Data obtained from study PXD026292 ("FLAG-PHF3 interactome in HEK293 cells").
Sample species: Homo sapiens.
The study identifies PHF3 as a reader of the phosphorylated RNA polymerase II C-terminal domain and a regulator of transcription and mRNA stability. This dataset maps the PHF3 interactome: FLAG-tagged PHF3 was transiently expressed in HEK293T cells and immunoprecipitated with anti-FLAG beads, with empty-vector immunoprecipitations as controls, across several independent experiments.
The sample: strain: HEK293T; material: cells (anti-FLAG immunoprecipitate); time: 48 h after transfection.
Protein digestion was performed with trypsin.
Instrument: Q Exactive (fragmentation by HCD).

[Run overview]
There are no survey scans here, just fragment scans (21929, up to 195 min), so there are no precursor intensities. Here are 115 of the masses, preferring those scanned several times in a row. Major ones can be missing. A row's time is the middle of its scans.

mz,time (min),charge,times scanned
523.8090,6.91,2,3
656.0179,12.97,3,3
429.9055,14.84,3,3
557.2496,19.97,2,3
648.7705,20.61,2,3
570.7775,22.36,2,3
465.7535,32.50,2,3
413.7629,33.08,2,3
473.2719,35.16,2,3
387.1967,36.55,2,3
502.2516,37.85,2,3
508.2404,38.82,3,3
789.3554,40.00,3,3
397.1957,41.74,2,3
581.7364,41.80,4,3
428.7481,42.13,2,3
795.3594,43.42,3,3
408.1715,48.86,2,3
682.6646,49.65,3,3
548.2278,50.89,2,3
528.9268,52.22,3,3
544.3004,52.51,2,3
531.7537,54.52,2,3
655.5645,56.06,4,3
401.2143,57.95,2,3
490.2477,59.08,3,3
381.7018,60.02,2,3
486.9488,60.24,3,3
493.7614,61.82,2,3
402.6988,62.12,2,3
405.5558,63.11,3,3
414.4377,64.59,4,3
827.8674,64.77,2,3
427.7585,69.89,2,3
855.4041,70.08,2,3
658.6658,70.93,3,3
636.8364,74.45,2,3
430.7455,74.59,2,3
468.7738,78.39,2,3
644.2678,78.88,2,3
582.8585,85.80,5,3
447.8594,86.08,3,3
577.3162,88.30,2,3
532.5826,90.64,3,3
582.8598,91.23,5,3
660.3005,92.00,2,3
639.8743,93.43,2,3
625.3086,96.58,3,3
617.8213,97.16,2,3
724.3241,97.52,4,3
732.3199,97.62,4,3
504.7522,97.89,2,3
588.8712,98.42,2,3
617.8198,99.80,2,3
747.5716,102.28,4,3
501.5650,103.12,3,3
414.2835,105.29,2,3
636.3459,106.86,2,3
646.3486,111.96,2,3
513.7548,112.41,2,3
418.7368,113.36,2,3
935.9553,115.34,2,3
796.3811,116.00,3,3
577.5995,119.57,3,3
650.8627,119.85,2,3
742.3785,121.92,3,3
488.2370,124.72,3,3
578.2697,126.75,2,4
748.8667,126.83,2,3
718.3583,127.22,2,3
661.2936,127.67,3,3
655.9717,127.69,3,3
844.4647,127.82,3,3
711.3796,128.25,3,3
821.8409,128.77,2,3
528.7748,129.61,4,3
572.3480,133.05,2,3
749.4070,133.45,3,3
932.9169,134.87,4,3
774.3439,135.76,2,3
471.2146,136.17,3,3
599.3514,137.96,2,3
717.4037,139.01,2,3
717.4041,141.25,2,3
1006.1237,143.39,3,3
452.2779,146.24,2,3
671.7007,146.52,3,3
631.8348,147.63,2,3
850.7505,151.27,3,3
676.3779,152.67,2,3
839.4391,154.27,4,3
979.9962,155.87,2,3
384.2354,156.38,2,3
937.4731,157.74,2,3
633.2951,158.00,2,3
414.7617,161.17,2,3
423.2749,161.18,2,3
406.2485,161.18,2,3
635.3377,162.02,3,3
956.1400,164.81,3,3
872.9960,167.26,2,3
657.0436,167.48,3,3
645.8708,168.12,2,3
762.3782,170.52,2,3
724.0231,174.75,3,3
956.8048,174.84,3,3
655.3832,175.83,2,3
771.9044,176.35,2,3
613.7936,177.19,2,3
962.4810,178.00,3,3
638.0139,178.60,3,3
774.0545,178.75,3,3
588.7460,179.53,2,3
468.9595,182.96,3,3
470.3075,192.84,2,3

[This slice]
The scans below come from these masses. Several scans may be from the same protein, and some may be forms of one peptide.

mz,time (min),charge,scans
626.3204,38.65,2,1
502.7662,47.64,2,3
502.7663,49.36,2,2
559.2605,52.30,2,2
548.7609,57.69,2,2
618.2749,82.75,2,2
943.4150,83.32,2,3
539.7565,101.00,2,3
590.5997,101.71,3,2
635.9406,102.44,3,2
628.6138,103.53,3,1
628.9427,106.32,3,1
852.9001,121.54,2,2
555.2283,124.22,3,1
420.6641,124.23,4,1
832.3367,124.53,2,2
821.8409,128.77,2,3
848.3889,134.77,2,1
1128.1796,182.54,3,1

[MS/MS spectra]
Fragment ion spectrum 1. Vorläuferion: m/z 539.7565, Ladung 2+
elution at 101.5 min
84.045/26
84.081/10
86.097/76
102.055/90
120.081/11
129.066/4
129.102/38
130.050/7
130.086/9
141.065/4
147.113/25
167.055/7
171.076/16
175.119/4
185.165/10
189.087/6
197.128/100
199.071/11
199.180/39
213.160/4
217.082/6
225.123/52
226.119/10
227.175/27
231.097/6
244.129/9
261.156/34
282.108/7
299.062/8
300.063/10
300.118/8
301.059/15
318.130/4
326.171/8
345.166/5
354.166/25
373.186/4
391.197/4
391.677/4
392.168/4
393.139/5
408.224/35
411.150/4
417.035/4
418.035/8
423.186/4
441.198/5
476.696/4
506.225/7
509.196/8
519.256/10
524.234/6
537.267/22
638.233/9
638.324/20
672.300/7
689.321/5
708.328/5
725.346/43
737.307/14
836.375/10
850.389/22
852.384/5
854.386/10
Peptide candidates:
#1 (-17.03)-QLESTEFNK (0.99)
Ions assigned: 147.11 y1; 261.16 y2; 408.22 y3; 537.27 y4; 725.35 y6; 854.39 y7; 225.12 b2; 354.17 b3; 441.20 b4; 129.10 y1-18; 130.09 y1-17; 244.13 y2-17; 391.20 y3-17; 519.26 y4-18; 836.38 y7-18; 423.19 b4-18; 524.23 b5-18; 84.05 a1; 197.13 a2; 326.17 a3; 171.08 int(ST-18); 189.09 int(ST); 199.07 int(ES-18); 217.08 int(ES); 231.10 int(TE); 300.12 int(EST-18); 318.13 int(EST); 84.08 Imm-K-17; 86.10 Imm-L/I; 102.06 Imm-E; 120.08 Imm-F

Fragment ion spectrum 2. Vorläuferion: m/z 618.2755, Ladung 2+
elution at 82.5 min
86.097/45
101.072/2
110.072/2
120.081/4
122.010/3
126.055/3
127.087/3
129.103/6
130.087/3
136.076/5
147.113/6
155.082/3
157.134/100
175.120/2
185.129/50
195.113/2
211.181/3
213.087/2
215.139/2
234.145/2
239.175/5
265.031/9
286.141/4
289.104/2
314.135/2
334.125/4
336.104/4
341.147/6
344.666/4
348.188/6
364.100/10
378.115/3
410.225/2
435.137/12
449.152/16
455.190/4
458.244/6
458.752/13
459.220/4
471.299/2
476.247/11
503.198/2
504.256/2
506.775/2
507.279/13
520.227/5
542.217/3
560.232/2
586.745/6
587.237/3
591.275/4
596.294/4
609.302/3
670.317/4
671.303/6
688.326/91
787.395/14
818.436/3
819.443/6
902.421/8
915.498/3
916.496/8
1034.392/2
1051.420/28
Peptide candidates:
#1 AIC(+45.99)DVPDQNSK (0.99)
Ions assigned: 147.11 y1; 234.15 y2; 348.19 y3; 476.25 y4; 591.28 y5; 688.33 y6; 344.67 y6^2; 787.40 y7; 902.42 y8; 1051.42 y9; 185.13 b2; 334.13 b3; 449.15 b4; 129.10 y1-18; 130.09 y1-17; 459.22 y4-17; 670.32 y6-18; 671.30 y6-17; 1034.39 y9-17; 157.13 a2; 213.09 int(PD); 265.03 int(C(+45.99)D); 341.15 int(PDQ); 364.10 int(C(+45.99)DV); 378.12 int(IC(+45.99)D); 455.19 int(PDQN); 542.22 int(PDQNS); 86.10 Imm-L/I; 101.07 Imm-Q

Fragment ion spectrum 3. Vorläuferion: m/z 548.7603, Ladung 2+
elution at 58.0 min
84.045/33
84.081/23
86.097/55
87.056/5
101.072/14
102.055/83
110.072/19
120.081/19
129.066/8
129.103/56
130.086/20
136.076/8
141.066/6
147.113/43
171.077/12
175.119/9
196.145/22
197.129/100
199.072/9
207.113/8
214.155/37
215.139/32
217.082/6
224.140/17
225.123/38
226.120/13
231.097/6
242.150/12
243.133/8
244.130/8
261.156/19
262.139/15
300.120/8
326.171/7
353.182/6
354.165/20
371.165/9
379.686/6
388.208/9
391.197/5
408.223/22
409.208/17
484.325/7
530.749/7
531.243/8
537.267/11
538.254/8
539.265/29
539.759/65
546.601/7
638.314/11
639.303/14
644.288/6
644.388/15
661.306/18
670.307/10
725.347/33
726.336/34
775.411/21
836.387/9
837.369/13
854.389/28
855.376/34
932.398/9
Peptide candidates:
#1 QLESTEFN(+0.98)K (0.95)
Ions assigned: 147.11 y1; 262.14 y2; 409.21 y3; 538.25 y4; 639.30 y5; 726.34 y6; 855.38 y7; 242.15 b2; 129.10 y1-18; 130.09 y1-17; 244.13 y2-18; 391.20 y3-18; 837.37 y7-18; 224.14 b2-18; 225.12 b2-17; 353.18 b3-18; 354.17 b3-17; 670.31 b6-18; 932.40 b8-18; 101.07 a1; 214.16 a2; 539.76 prec-18^2; 84.05 Imm-E-18; 84.08 Imm-K-17; 86.10 Imm-L/I; 102.06 Imm-E; 120.08 Imm-F

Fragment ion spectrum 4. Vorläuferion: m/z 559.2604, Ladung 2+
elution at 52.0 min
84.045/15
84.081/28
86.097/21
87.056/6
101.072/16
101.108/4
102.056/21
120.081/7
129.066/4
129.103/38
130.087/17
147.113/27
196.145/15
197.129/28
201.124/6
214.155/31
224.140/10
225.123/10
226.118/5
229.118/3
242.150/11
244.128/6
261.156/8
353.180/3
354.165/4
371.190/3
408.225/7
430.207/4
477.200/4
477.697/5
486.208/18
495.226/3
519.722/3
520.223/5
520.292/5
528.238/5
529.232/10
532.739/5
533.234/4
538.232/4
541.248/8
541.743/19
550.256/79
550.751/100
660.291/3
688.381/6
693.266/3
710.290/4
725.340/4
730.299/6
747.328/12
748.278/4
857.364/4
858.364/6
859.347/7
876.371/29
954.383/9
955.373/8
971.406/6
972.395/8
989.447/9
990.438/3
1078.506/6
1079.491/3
Compared with scan 3, the neutral mass is about 21.00 Da heavier. Recurring here: that scan's b2 and y1. Moved by the same mass: scan 3's y5 to 660.29, y6 to 747.33, y7 to 876.37.
Peptide candidates:
#1 QLESTEFNK with a sodium ion in place of a proton (+21.982 Da) (unlocalised) (0.90)
Ions assigned: 147.11 y1; 261.16 y2; 408.23 y3; 660.29 y5; 747.33 y6; 876.37 y7; 989.45 y8; 495.23 y8^2; 242.15 b2; 371.19 b3; 710.29 b6; 857.36 b7; 971.41 b8; 129.10 y1-18; 130.09 y1-17; 244.13 y2-17; 730.30 y6-17; 858.36 y7-18; 859.35 y7-17; 224.14 b2-18; 225.12 b2-17; 353.18 b3-18; 354.17 b3-17; 693.27 b6-17; 954.38 b8-17; 101.07 a1; 214.16 a2; 550.26 prec-18^2; 550.75 prec-17^2; 84.05 Imm-E-18; 84.08 Imm-K-17; 86.10 Imm-L/I; 87.06 Imm-N; 101.11 Imm-K; 102.06 Imm-E; 120.08 Imm-F

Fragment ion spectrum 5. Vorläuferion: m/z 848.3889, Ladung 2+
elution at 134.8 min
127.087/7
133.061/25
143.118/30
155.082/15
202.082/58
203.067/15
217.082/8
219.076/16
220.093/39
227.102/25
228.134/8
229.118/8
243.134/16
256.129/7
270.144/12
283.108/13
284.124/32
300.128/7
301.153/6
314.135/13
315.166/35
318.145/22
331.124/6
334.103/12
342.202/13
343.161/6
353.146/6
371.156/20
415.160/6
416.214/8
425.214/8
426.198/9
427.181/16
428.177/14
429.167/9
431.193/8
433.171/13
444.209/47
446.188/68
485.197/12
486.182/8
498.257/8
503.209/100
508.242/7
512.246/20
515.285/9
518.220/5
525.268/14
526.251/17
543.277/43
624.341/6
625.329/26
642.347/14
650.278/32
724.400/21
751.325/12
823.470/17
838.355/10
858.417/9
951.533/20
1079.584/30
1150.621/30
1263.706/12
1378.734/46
Peptide candidates:
#1 SNLEVVDTSTFGPESN (0.99)
Ions assigned: 133.06 y1; 220.09 y2; 446.19 y4; 503.21 y5; 650.28 y6; 751.33 y7; 838.36 y8; 202.08 b2; 315.17 b3; 444.21 b4; 543.28 b5; 642.35 b6; 858.42 b8; 203.07 y2-17; 331.12 y3-18; 428.18 y4-18; 485.20 y5-18; 486.18 y5-17; 426.20 b4-18; 427.18 b4-17; 525.27 b5-18; 526.25 b5-17; 624.34 b6-18; 416.21 a4; 515.29 a5; 127.09 int(GP-28); 155.08 int(GP); 217.08 int(DT); 227.10 int(PE); 228.13 int(NL); 229.12 int(EV); 243.13 int(LE); 284.12 int(GPE); 314.14 int(PES); 342.20 int(LEV); 371.16 int(GPES); 431.19 int(FGPE)

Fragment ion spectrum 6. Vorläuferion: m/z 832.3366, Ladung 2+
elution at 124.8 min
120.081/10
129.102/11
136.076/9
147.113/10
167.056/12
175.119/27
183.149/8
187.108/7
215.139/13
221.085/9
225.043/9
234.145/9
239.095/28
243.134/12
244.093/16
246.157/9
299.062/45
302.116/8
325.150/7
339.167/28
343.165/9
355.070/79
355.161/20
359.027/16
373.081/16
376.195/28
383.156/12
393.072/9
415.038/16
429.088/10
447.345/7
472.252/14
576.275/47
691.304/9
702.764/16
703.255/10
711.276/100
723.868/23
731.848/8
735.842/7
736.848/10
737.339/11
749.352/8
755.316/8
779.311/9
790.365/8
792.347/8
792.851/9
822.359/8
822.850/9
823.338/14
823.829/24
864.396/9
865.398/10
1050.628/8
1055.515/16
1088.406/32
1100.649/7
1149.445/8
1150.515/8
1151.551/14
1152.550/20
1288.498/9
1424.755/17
Peptide candidates:
#1 IEPLGYC(+45.99)EDAESNR plus a sodium ion in place of a proton (+21.982 Da), site not determined (0.35)
#2 something unlisted (0.65)
Ions assigned: 175.12 y1; 376.20 y3; 576.28 y5; 691.30 y6; 711.28 y12^2; 243.13 b2; 822.36 b7; 1088.41 b9; 1288.50 b11; 702.76 y12-17^2; 215.14 a2; 823.34 prec-18^2; 823.83 prec-17^2; 136.08 Imm-Y

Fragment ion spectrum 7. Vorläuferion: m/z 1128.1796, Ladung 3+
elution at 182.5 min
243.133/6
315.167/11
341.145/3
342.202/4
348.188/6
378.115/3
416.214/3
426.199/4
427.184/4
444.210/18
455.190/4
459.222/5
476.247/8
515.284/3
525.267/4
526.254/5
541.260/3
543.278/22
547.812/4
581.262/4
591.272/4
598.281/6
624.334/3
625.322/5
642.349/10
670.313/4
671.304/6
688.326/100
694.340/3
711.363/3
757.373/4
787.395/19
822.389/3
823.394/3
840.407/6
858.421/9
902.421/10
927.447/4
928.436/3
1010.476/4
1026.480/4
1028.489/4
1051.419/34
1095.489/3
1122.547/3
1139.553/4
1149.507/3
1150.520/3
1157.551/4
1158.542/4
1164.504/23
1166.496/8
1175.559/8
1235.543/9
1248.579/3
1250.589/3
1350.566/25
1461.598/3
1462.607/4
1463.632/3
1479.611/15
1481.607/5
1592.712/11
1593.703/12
Relative to scan 5, this peptide measures about 1686.75 Da heavier. Shared peaks include scan 5's b3, b4, b5, b6 and b8.
Peptide candidates:
#1 SNLEVVDTSTFGPESNILEN(+0.98)AIC(+45.99)DVPDQNSK (0.99)
Ions assigned: 348.19 y3; 476.25 y4; 591.27 y5; 688.33 y6; 787.40 y7; 902.42 y8; 1051.42 y9; 1164.50 y10; 1235.54 y11; 1350.57 y12; 1479.61 y13; 1095.49 y20^2; 315.17 b3; 444.21 b4; 543.28 b5; 642.35 b6; 757.37 b7; 858.42 b8; 1250.59 b12; 459.22 y4-17; 670.31 y6-18; 671.30 y6-17; 1461.60 y13-18; 426.20 b4-18; 427.18 b4-17; 525.27 b5-18; 526.25 b5-17; 624.33 b6-18; 625.32 b6-17; 840.41 b8-18; 927.45 b9-18; 1028.49 b10-18; 1175.56 b11-18; 416.21 a4; 515.28 a5; 243.13 int(LE); 341.15 int(PDQ); 342.20 int(LEV); 378.12 int(IC(+45.99)D); 455.19 int(PDQN); 541.26 int(PESNI); 1462.61 y13-18 iso1

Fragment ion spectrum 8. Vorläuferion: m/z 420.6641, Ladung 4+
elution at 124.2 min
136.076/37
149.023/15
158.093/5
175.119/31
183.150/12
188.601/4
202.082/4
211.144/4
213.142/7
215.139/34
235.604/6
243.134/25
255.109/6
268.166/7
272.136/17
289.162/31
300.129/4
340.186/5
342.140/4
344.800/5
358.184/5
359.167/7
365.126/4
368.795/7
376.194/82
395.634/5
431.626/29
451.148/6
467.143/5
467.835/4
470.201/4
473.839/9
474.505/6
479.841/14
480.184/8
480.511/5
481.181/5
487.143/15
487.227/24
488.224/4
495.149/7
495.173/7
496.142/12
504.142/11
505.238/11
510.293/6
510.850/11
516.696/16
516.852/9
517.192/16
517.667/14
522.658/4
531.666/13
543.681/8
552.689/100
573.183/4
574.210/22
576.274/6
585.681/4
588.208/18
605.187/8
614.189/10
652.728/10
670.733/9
Peptide candidates:
#1 IEPLGYC(+45.99)EDAESNR and a calcium ion in place of two protons (+37.947 Da), position not fixed by the fragments (0.90)
Ions assigned: 175.12 y1; 289.16 y2; 376.19 y3; 188.60 y3^2; 505.24 y4; 576.27 y5; 365.13 y6^2; 504.14 y8^2; 585.68 y9^2; 614.19 y10^2; 670.73 y11^2; 243.13 b2; 340.19 b3; 510.29 b5; 158.09 y1-17; 272.14 y2-17; 358.18 y3-18; 359.17 y3-17; 487.23 y4-18; 605.19 y10-18^2; 215.14 a2; 183.15 int(PL-28); 202.08 int(SN); 211.14 int(PL); 268.17 int(PLG); 136.08 Imm-Y

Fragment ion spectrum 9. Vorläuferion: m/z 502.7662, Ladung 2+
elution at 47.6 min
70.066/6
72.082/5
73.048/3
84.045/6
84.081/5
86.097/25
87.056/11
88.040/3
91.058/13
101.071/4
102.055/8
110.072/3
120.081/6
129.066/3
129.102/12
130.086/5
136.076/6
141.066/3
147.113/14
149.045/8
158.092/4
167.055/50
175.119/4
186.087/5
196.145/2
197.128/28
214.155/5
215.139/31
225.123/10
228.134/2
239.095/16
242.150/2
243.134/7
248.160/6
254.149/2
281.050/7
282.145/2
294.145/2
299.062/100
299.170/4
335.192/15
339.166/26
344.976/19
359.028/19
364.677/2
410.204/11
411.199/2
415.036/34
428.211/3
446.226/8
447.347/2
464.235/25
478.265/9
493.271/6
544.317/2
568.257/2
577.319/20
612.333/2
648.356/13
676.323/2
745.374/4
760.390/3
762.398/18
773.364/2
Peptide candidates:
#1 Q(+0.98)LNAIESTK (0.99)
Ions assigned: 147.11 y1; 248.16 y2; 335.19 y3; 464.24 y4; 577.32 y5; 648.36 y6; 762.40 y7; 243.13 b2; 428.21 b4; 129.10 y1-18; 130.09 y1-17; 446.23 y4-18; 745.37 y7-17; 225.12 b2-18; 339.17 b3-18; 410.20 b4-18; 102.06 a1; 215.14 a2; 299.17 int(LNA); 84.05 Imm-E-18; 84.08 Imm-K-17; 86.10 Imm-L/I; 87.06 Imm-N

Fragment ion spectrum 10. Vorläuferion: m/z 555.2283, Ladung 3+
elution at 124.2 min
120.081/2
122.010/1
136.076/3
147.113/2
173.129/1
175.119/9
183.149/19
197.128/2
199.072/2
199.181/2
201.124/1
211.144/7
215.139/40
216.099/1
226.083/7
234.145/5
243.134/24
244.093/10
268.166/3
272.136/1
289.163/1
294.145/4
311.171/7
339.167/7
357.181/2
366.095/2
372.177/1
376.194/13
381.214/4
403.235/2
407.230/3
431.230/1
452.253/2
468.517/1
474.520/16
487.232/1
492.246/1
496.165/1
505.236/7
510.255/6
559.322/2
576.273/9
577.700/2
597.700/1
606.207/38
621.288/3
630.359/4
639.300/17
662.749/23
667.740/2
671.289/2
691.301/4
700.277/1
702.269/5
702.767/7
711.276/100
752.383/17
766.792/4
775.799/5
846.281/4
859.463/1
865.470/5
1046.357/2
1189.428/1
Against scan 8, the neutral mass is about 15.96 Da lighter. Shared peaks include scan 8's b2, y1, y2, y3, y4 and y5. Shifted by that mass, divided by the ion's charge: scan 8's y8^2 to 496.17, y9^2 to 577.70, y10^2 to 606.21, y11^2 to 662.75.
Peptide candidates:
#1 IEPLGYC(+45.99)EDAESNR + a sodium ion in place of a proton (+21.982 Da) (site open) (0.90)
Ions assigned: 175.12 y1; 289.16 y2; 376.19 y3; 505.24 y4; 576.27 y5; 691.30 y6; 496.17 y8^2; 577.70 y9^2; 606.21 y10^2; 662.75 y11^2; 711.28 y12^2; 474.52 y12^3; 775.80 y13^2; 243.13 b2; 272.14 y2-17; 597.70 y10-17^2; 702.27 y12-18^2; 702.77 y12-17^2; 766.79 y13-18^2; 215.14 a2; 183.15 int(PL-28); 211.14 int(PL); 268.17 int(PLG); 431.23 int(PLGY); 136.08 Imm-Y

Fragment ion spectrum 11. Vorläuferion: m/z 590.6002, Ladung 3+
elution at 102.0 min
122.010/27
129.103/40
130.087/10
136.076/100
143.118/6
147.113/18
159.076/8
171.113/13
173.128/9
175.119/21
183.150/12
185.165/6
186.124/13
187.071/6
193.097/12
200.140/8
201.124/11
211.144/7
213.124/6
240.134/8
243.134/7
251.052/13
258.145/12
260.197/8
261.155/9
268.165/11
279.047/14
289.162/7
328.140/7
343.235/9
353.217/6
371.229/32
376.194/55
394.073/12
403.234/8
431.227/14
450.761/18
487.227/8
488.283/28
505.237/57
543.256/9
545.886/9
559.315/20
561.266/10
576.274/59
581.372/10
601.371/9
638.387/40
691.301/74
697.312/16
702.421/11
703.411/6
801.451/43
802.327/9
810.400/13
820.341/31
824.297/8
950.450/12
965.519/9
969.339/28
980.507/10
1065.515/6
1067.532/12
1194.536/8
Relative to scan 8, the neutral mass is about 90.15 Da heavier. The peaks in common include that scan's y1, y2, y3, y4 and y5.
Peptide candidates:
#1 KIEPLGYC(+45.99)EDAESNR (0.98)
Ions assigned: 175.12 y1; 289.16 y2; 376.19 y3; 505.24 y4; 576.27 y5; 691.30 y6; 820.34 y7; 969.34 y8; 371.23 b3; 581.37 b5; 638.39 b6; 801.45 b7; 950.45 b8; 487.23 y4-18; 802.33 y7-18; 353.22 b3-18; 343.24 a3; 143.12 int(LG-28); 159.08 int(DA-28); 171.11 int(LG); 183.15 int(PL-28); 187.07 int(DA); 211.14 int(PL); 243.13 int(IE); 251.05 int(C(+45.99)E-28); 268.17 int(PLG); 279.05 int(C(+45.99)E); 394.07 int(C(+45.99)ED); 431.23 int(PLGY); 136.08 Imm-Y

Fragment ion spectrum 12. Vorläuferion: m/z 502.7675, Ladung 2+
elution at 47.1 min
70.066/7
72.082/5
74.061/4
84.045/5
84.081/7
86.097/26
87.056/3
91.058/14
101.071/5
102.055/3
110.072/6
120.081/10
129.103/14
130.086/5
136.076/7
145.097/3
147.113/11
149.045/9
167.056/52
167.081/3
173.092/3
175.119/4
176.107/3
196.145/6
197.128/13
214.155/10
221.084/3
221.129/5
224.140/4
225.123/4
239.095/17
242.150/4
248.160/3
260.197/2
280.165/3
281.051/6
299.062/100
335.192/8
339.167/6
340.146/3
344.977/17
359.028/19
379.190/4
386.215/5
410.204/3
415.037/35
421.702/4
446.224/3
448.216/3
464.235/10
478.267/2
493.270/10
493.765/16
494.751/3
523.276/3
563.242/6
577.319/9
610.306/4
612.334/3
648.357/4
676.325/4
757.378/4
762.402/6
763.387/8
Same precursor as scan 9. A modification may sit on another residue here, which would move the fragments between the two sites. The peaks in common include that scan's y1, y2, y3, y4, y5 and y6.
Peptide candidates:
#1 QLN(+0.98)AIESTK (0.98)
Ions assigned: 147.11 y1; 248.16 y2; 335.19 y3; 464.24 y4; 577.32 y5; 648.36 y6; 763.39 y7; 242.15 b2; 757.38 b7; 129.10 y1-18; 130.09 y1-17; 446.22 y4-18; 224.14 b2-18; 225.12 b2-17; 339.17 b3-18; 340.15 b3-17; 410.20 b4-18; 101.07 a1; 214.16 a2; 493.77 prec-18^2; 74.06 Imm-T; 84.05 Imm-E-18; 84.08 Imm-K-17; 86.10 Imm-L/I; 102.06 Imm-E

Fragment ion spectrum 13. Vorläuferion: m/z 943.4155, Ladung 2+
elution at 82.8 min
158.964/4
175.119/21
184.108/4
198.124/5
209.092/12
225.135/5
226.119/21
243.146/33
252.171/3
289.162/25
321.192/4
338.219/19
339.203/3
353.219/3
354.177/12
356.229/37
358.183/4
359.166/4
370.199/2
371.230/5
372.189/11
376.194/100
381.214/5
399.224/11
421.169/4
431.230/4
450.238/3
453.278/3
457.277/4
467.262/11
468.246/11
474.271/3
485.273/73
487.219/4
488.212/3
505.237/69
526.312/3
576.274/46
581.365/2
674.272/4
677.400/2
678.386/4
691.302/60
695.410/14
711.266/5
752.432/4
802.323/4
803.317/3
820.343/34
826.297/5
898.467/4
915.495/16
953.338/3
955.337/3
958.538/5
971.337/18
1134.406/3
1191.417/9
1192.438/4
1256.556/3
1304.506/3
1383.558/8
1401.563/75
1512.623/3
Relative to scan 11, this peptide measures about 116.04 Da heavier. Shared peaks include scan 11's y1, y2, y3, y4, y5, y6 and y7.
Peptide candidates:
#1 NKIEPLGYC(+47.98)EDAESNR (0.90)
Ions assigned: 175.12 y1; 289.16 y2; 376.19 y3; 505.24 y4; 576.27 y5; 691.30 y6; 820.34 y7; 971.34 y8; 1134.41 y9; 1191.42 y10; 1304.51 y11; 1401.56 y12; 243.15 b2; 356.23 b3; 485.27 b4; 695.41 b6; 752.43 b7; 915.50 b8; 358.18 y3-18; 359.17 y3-17; 488.21 y4-17; 674.27 y6-17; 803.32 y7-17; 1383.56 y12-18; 225.14 b2-18; 226.12 b2-17; 338.22 b3-18; 339.20 b3-17; 467.26 b4-18; 468.25 b4-17; 677.40 b6-18; 678.39 b6-17; 898.47 b8-17; 457.28 a4; 353.22 int(KIE-18); 371.23 int(KIE); 431.23 int(PLGY); 711.27 int(PLGYC(+47.98)E)

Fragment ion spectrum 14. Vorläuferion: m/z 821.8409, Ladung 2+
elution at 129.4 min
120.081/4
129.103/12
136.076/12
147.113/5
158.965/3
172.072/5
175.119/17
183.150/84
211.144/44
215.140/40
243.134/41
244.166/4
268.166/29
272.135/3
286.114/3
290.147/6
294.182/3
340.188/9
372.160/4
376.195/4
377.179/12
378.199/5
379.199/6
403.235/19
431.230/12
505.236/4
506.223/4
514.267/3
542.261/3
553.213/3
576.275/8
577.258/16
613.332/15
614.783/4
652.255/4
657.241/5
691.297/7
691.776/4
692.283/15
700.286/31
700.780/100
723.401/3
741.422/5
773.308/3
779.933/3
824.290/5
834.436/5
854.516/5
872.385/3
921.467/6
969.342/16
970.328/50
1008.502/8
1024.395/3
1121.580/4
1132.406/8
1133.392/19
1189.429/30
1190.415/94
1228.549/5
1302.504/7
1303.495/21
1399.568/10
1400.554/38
Relative to scan 10, this peptide measures about 21.00 Da lighter. The peaks in common include that scan's b2 and y1. Moved by the same mass, divided by the ion's charge: that scan's y11^2 to 652.26, y12^2 to 700.78.
Peptide candidates:
#1 IEPLGYC(+45.99)EDAESN(+0.98)R (0.98)
Ions assigned: 175.12 y1; 290.15 y2; 377.18 y3; 506.22 y4; 577.26 y5; 692.28 y6; 970.33 y8; 1133.39 y9; 1190.42 y10; 1303.50 y11; 652.26 y11^2; 1400.55 y12; 700.78 y12^2; 243.13 b2; 340.19 b3; 272.14 y2-18; 691.78 y12-18^2; 215.14 a2; 183.15 int(PL-28); 211.14 int(PL); 268.17 int(PLG); 431.23 int(PLGY); 136.08 Imm-Y

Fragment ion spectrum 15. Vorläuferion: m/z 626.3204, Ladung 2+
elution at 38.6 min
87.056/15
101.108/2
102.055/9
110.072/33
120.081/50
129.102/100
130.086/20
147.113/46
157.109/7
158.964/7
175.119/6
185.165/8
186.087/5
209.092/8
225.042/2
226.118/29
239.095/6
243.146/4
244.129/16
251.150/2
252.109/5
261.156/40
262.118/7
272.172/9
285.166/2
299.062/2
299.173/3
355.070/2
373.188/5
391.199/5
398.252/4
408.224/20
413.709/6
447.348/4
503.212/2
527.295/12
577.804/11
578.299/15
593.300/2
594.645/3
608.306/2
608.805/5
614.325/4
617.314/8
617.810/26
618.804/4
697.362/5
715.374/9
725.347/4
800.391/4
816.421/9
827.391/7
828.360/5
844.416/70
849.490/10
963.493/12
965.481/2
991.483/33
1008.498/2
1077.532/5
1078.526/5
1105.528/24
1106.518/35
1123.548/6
Relative to scan 4, the neutral mass is about 134.12 Da heavier. The peaks in common include that scan's y1, y2 and y3. Shifted by that mass: scan 4's b6 to 844.42 (b7 here), b7 to 991.48 (b8 here), b8 to 1105.53 (b9 here).
Peptide candidates:
#1 RQLESTEFNK (0.99)
Ions assigned: 147.11 y1; 261.16 y2; 408.22 y3; 725.35 y6; 285.17 b2; 398.25 b3; 527.30 b4; 614.33 b5; 715.37 b6; 844.42 b7; 991.48 b8; 1105.53 b9; 129.10 y1-18; 130.09 y1-17; 243.15 y2-18; 244.13 y2-17; 391.20 y3-17; 697.36 b6-18; 827.39 b7-17; 413.71 b7-18^2; 816.42 a7; 963.49 a8; 1077.53 a9; 617.31 prec-18^2; 617.81 prec-17^2; 262.12 int(FN); 87.06 Imm-N; 101.11 Imm-K; 102.06 Imm-E; 120.08 Imm-F; 1078.53 a9 iso1

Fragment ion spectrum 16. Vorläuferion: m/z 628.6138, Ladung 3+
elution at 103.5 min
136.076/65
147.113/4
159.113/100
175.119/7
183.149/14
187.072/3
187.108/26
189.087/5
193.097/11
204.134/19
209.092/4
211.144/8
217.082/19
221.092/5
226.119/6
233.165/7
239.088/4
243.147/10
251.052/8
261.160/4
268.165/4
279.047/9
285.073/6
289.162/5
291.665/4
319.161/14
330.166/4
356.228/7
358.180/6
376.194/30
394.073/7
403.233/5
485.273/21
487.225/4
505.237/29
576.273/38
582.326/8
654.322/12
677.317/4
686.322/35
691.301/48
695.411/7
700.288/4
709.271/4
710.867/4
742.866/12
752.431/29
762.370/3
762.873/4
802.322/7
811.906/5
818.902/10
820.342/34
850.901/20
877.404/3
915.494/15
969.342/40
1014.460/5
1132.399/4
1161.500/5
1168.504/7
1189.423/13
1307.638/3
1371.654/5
Against scan 13, this peptide measures about 2.00 Da lighter. The peaks in common include that scan's b8, y1, y2, y3, y4, y5, y6 and y7. Moved by the same mass: that scan's y8 to 969.34, y9 to 1132.40, y10 to 1189.42.
Peptide candidates:
#1 NKIEPLGYC(+45.99)EDAESNR (0.99)
Ions assigned: 175.12 y1; 289.16 y2; 376.19 y3; 505.24 y4; 576.27 y5; 691.30 y6; 820.34 y7; 969.34 y8; 1132.40 y9; 1189.42 y10; 700.29 y12^2; 243.15 b2; 356.23 b3; 485.27 b4; 582.33 b5; 291.67 b5^2; 695.41 b6; 752.43 b7; 915.49 b8; 358.18 y3-18; 487.23 y4-18; 226.12 b2-17; 183.15 int(PL-28); 187.07 int(DA); 189.09 int(ES-28); 193.10 int(GY-28); 211.14 int(PL); 217.08 int(ES); 221.09 int(GY); 251.05 int(C(+45.99)E-28); 268.17 int(PLG); 279.05 int(C(+45.99)E); 394.07 int(C(+45.99)ED); 709.27 int(PLGYC(+45.99)E); 136.08 Imm-Y

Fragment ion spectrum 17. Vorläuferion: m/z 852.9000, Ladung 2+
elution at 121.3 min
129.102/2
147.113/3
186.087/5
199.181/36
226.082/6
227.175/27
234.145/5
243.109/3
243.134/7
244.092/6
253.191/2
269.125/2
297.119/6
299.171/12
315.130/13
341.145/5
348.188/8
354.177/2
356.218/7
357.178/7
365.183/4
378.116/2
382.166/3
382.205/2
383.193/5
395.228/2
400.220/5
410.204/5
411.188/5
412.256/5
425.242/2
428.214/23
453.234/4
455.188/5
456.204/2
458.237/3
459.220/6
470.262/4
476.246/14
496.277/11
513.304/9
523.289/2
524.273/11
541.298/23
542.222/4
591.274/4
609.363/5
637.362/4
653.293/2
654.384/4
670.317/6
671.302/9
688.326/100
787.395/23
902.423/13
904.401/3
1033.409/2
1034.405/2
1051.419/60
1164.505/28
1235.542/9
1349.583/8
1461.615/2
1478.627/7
Against scan 2, the neutral mass is about 469.25 Da heavier. The peaks in common include scan 2's y2, y3, y4, y5, y6, y7, y8 and y9. Moved by the same mass: scan 2's b2 to 654.38 (b6 here).
Peptide candidates:
#1 ILENAIC(+45.99)DVPDQNSK (0.99)
Ions assigned: 147.11 y1; 234.15 y2; 348.19 y3; 476.25 y4; 591.27 y5; 688.33 y6; 787.40 y7; 902.42 y8; 1051.42 y9; 1164.51 y10; 1235.54 y11; 1349.58 y12; 1478.63 y13; 227.18 b2; 356.22 b3; 470.26 b4; 541.30 b5; 654.38 b6; 129.10 y1-18; 458.24 y4-18; 459.22 y4-17; 670.32 y6-18; 671.30 y6-17; 1033.41 y9-18; 453.23 b4-17; 523.29 b5-18; 524.27 b5-17; 637.36 b6-17; 199.18 a2; 513.30 a5; 186.09 int(NA); 226.08 int(EN-18); 243.11 int(QN); 243.13 int(LE); 244.09 int(EN); 297.12 int(ENA-18); 299.17 int(NAI); 315.13 int(ENA); 341.15 int(PDQ); 357.18 int(LEN); 378.12 int(IC(+45.99)D); 428.21 int(LENA); 455.19 int(PDQN); 542.22 int(PDQNS); 1034.41 y9-18 iso1

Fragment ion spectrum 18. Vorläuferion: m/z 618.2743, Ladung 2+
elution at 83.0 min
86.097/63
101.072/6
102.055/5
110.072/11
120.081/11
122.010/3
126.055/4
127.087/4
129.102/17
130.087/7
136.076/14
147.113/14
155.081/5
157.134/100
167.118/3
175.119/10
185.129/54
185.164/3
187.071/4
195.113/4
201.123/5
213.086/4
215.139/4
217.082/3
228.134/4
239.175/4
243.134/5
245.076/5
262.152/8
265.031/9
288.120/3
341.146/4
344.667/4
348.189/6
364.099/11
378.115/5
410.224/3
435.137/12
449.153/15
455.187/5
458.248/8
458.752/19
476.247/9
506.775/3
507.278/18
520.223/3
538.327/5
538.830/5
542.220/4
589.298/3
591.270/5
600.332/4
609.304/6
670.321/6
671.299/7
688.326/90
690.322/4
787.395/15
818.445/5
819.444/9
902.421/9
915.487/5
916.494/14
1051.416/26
The same precursor as scan 2. Shared peaks include scan 2's y3, y4, y5, y6, y6^2, y7, y8 and y9.
Peptide candidates:
#1 AIC(+45.99)DVPDQNSK (0.99)
Ions assigned: 147.11 y1; 348.19 y3; 476.25 y4; 591.27 y5; 688.33 y6; 344.67 y6^2; 787.40 y7; 902.42 y8; 1051.42 y9; 185.13 b2; 449.15 b4; 129.10 y1-18; 130.09 y1-17; 670.32 y6-18; 671.30 y6-17; 167.12 b2-18; 157.13 a2; 213.09 int(PD); 265.03 int(C(+45.99)D); 341.15 int(PDQ); 364.10 int(C(+45.99)DV); 378.12 int(IC(+45.99)D); 455.19 int(PDQN); 542.22 int(PDQNS); 86.10 Imm-L/I; 101.07 Imm-Q

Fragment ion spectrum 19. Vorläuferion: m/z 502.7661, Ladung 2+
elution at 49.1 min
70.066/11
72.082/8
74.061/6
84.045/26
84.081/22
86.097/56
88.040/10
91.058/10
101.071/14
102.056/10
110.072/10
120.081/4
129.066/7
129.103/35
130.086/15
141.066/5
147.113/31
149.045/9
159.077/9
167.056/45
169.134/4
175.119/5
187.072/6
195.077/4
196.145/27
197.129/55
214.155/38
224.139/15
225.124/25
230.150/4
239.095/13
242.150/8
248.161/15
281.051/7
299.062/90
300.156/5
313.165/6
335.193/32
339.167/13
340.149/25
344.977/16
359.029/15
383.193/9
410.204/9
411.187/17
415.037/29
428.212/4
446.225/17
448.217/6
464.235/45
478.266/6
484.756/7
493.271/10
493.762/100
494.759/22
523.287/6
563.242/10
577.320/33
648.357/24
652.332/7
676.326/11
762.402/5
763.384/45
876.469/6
The same precursor as scan 9. A modification may sit on another residue here, which would move the fragments between the two sites. Shared peaks include scan 9's b4, y1, y2, y3, y4, y5 and y6.
Peptide candidates:
#1 QLN(+0.98)AIESTK (0.99)
Ions assigned: 147.11 y1; 248.16 y2; 335.19 y3; 464.24 y4; 577.32 y5; 648.36 y6; 763.38 y7; 876.47 y8; 242.15 b2; 428.21 b4; 129.10 y1-18; 130.09 y1-17; 230.15 y2-18; 446.23 y4-18; 224.14 b2-18; 225.12 b2-17; 339.17 b3-18; 340.15 b3-17; 410.20 b4-18; 411.19 b4-17; 523.29 b5-18; 652.33 b6-18; 101.07 a1; 214.16 a2; 493.76 prec-18^2; 159.08 int(N(+0.98)A-28); 187.07 int(N(+0.98)A); 300.16 int(LN(+0.98)A); 74.06 Imm-T; 84.05 Imm-E-18; 84.08 Imm-K-17; 86.10 Imm-L/I; 102.06 Imm-E

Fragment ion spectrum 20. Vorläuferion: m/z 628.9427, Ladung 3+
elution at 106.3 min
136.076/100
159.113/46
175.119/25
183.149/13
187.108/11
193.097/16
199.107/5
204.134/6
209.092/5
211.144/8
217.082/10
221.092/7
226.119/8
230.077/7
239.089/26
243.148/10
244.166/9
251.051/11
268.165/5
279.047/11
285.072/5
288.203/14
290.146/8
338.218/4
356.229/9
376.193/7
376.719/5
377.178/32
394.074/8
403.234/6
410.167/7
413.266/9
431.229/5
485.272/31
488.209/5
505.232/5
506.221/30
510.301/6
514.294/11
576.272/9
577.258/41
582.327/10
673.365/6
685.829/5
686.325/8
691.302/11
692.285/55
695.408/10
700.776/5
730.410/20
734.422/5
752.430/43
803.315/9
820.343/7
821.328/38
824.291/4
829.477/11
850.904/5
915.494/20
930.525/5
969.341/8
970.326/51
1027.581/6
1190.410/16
Against scan 16, the neutral mass is about 0.99 Da heavier. The peaks in common include that scan's b2, b3, b4, b5, b6, b7, b8 and y1. Shifted by that mass: that scan's y2 to 290.15, y3 to 377.18, y4 to 506.22, y5 to 577.26, y6 to 692.29.
Peptide candidates:
#1 NKIEPLGYC(+45.99)EDAESN(+0.98)R (0.99)
Ions assigned: 175.12 y1; 290.15 y2; 377.18 y3; 506.22 y4; 577.26 y5; 692.29 y6; 821.33 y7; 970.33 y8; 1190.41 y10; 700.78 y12^2; 243.15 b2; 356.23 b3; 485.27 b4; 582.33 b5; 695.41 b6; 752.43 b7; 376.72 b7^2; 915.49 b8; 488.21 y4-18; 803.32 y7-18; 226.12 b2-17; 338.22 b3-18; 734.42 b7-18; 183.15 int(PL-28); 193.10 int(GY-28); 211.14 int(PL); 217.08 int(ES); 221.09 int(GY); 251.05 int(C(+45.99)E-28); 268.17 int(PLG); 279.05 int(C(+45.99)E); 394.07 int(C(+45.99)ED); 431.23 int(PLGY); 136.08 Imm-Y

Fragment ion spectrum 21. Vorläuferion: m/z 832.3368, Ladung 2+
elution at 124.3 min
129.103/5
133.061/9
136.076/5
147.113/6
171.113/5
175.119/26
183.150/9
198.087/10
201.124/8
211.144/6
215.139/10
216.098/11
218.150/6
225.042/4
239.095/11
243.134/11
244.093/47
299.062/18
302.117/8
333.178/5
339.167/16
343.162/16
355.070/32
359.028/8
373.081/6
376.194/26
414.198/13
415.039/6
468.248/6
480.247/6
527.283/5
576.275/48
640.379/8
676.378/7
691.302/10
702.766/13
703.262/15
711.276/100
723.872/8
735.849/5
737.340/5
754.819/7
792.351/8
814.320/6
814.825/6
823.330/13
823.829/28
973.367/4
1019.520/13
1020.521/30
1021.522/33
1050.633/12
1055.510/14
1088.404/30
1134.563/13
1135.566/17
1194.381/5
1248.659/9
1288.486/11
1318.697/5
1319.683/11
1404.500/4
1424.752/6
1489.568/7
Peptide candidates: no peptide assigned

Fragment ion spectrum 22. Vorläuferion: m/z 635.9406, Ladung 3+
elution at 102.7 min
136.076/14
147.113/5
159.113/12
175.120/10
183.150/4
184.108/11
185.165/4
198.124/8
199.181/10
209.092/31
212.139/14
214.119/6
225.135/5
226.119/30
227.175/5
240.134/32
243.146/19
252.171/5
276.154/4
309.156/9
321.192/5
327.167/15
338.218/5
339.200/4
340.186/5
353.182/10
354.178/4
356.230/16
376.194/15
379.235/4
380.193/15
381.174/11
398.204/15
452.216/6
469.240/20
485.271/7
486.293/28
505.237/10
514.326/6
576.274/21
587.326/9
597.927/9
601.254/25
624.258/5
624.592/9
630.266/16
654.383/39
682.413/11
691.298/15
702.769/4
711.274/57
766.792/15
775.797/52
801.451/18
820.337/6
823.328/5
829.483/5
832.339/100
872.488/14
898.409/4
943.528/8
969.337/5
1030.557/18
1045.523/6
Peptide candidates: unassigned

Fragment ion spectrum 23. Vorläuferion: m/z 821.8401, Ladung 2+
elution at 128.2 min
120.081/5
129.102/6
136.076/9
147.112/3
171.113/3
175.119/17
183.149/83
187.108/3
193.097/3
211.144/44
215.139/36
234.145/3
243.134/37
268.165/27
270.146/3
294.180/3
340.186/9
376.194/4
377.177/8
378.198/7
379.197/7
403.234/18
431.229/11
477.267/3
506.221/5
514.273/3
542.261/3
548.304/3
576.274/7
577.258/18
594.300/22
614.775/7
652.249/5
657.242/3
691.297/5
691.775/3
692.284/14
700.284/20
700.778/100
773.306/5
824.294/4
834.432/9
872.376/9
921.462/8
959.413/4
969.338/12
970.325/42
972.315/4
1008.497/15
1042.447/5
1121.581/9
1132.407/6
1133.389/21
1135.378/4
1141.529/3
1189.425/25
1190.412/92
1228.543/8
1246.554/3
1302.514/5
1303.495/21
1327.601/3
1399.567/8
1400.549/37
Same precursor as scan 14. Shared peaks include that scan's y6, y8, y9, y10, y11, y11^2, y12 and y12^2.
Peptide candidates:
#1 IEPLGYC(+45.99)EDAESN(+0.98)R (0.98)
Ions assigned: 175.12 y1; 377.18 y3; 506.22 y4; 577.26 y5; 692.28 y6; 970.33 y8; 1133.39 y9; 1190.41 y10; 1303.50 y11; 652.25 y11^2; 1400.55 y12; 700.78 y12^2; 243.13 b2; 340.19 b3; 691.78 y12-18^2; 215.14 a2; 171.11 int(LG); 183.15 int(PL-28); 211.14 int(PL); 268.17 int(PLG); 431.23 int(PLGY); 136.08 Imm-Y

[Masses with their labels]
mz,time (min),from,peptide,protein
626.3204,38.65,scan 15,RQLESTEFNK,PHF3
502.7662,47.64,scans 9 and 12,Q(+0.98)LNAIESTK,PHF3
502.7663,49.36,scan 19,QLN(+0.98)AIESTK,PHF3
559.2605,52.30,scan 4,"QLESTEFNK, carrying a sodium ion in place of a proton (+21.982 Da) at an undetermined site",PHF3
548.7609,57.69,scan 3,QLESTEFN(+0.98)K,PHF3
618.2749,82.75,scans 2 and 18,AIC(+45.99)DVPDQNSK,PHF3
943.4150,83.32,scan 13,NKIEPLGYC(+47.98)EDAESNR,PHF3
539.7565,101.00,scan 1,(-17.03)-QLESTEFNK,PHF3
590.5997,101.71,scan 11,KIEPLGYC(+45.99)EDAESNR,PHF3
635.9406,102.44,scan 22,not assigned,-
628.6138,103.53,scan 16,NKIEPLGYC(+45.99)EDAESNR,PHF3
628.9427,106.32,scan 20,NKIEPLGYC(+45.99)EDAESN(+0.98)R,PHF3
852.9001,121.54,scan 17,ILENAIC(+45.99)DVPDQNSK,PHF3
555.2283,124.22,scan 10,"IEPLGYC(+45.99)EDAESNR, carrying a sodium ion in place of a proton (+21.982 Da) at an undetermined site",PHF3
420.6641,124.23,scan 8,IEPLGYC(+45.99)EDAESNR with a calcium ion in place of two protons (+37.947 Da) (unlocalised),PHF3
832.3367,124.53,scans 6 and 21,"IEPLGYC(+45.99)EDAESNR, carrying a sodium ion in place of a proton (+21.982 Da) at an undetermined site (only a guess)","PHF3, if the peptide is right"
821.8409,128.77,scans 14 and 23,IEPLGYC(+45.99)EDAESN(+0.98)R,PHF3
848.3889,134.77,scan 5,SNLEVVDTSTFGPESN,PHF3
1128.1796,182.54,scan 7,SNLEVVDTSTFGPESNILEN(+0.98)AIC(+45.99)DVPDQNSK,PHF3

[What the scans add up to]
- Scans 1, 2, 3, 4, 5, 7, 8, 9, 10, 11, 12, 13, 14, 15, 16, 17, 18, 19, 20 and 23: 10 peptides of PHD finger protein 3 (PHF3, Q92576). These scans cover residues 394-458 of its 2039 residues. Scan 6 may belong here too.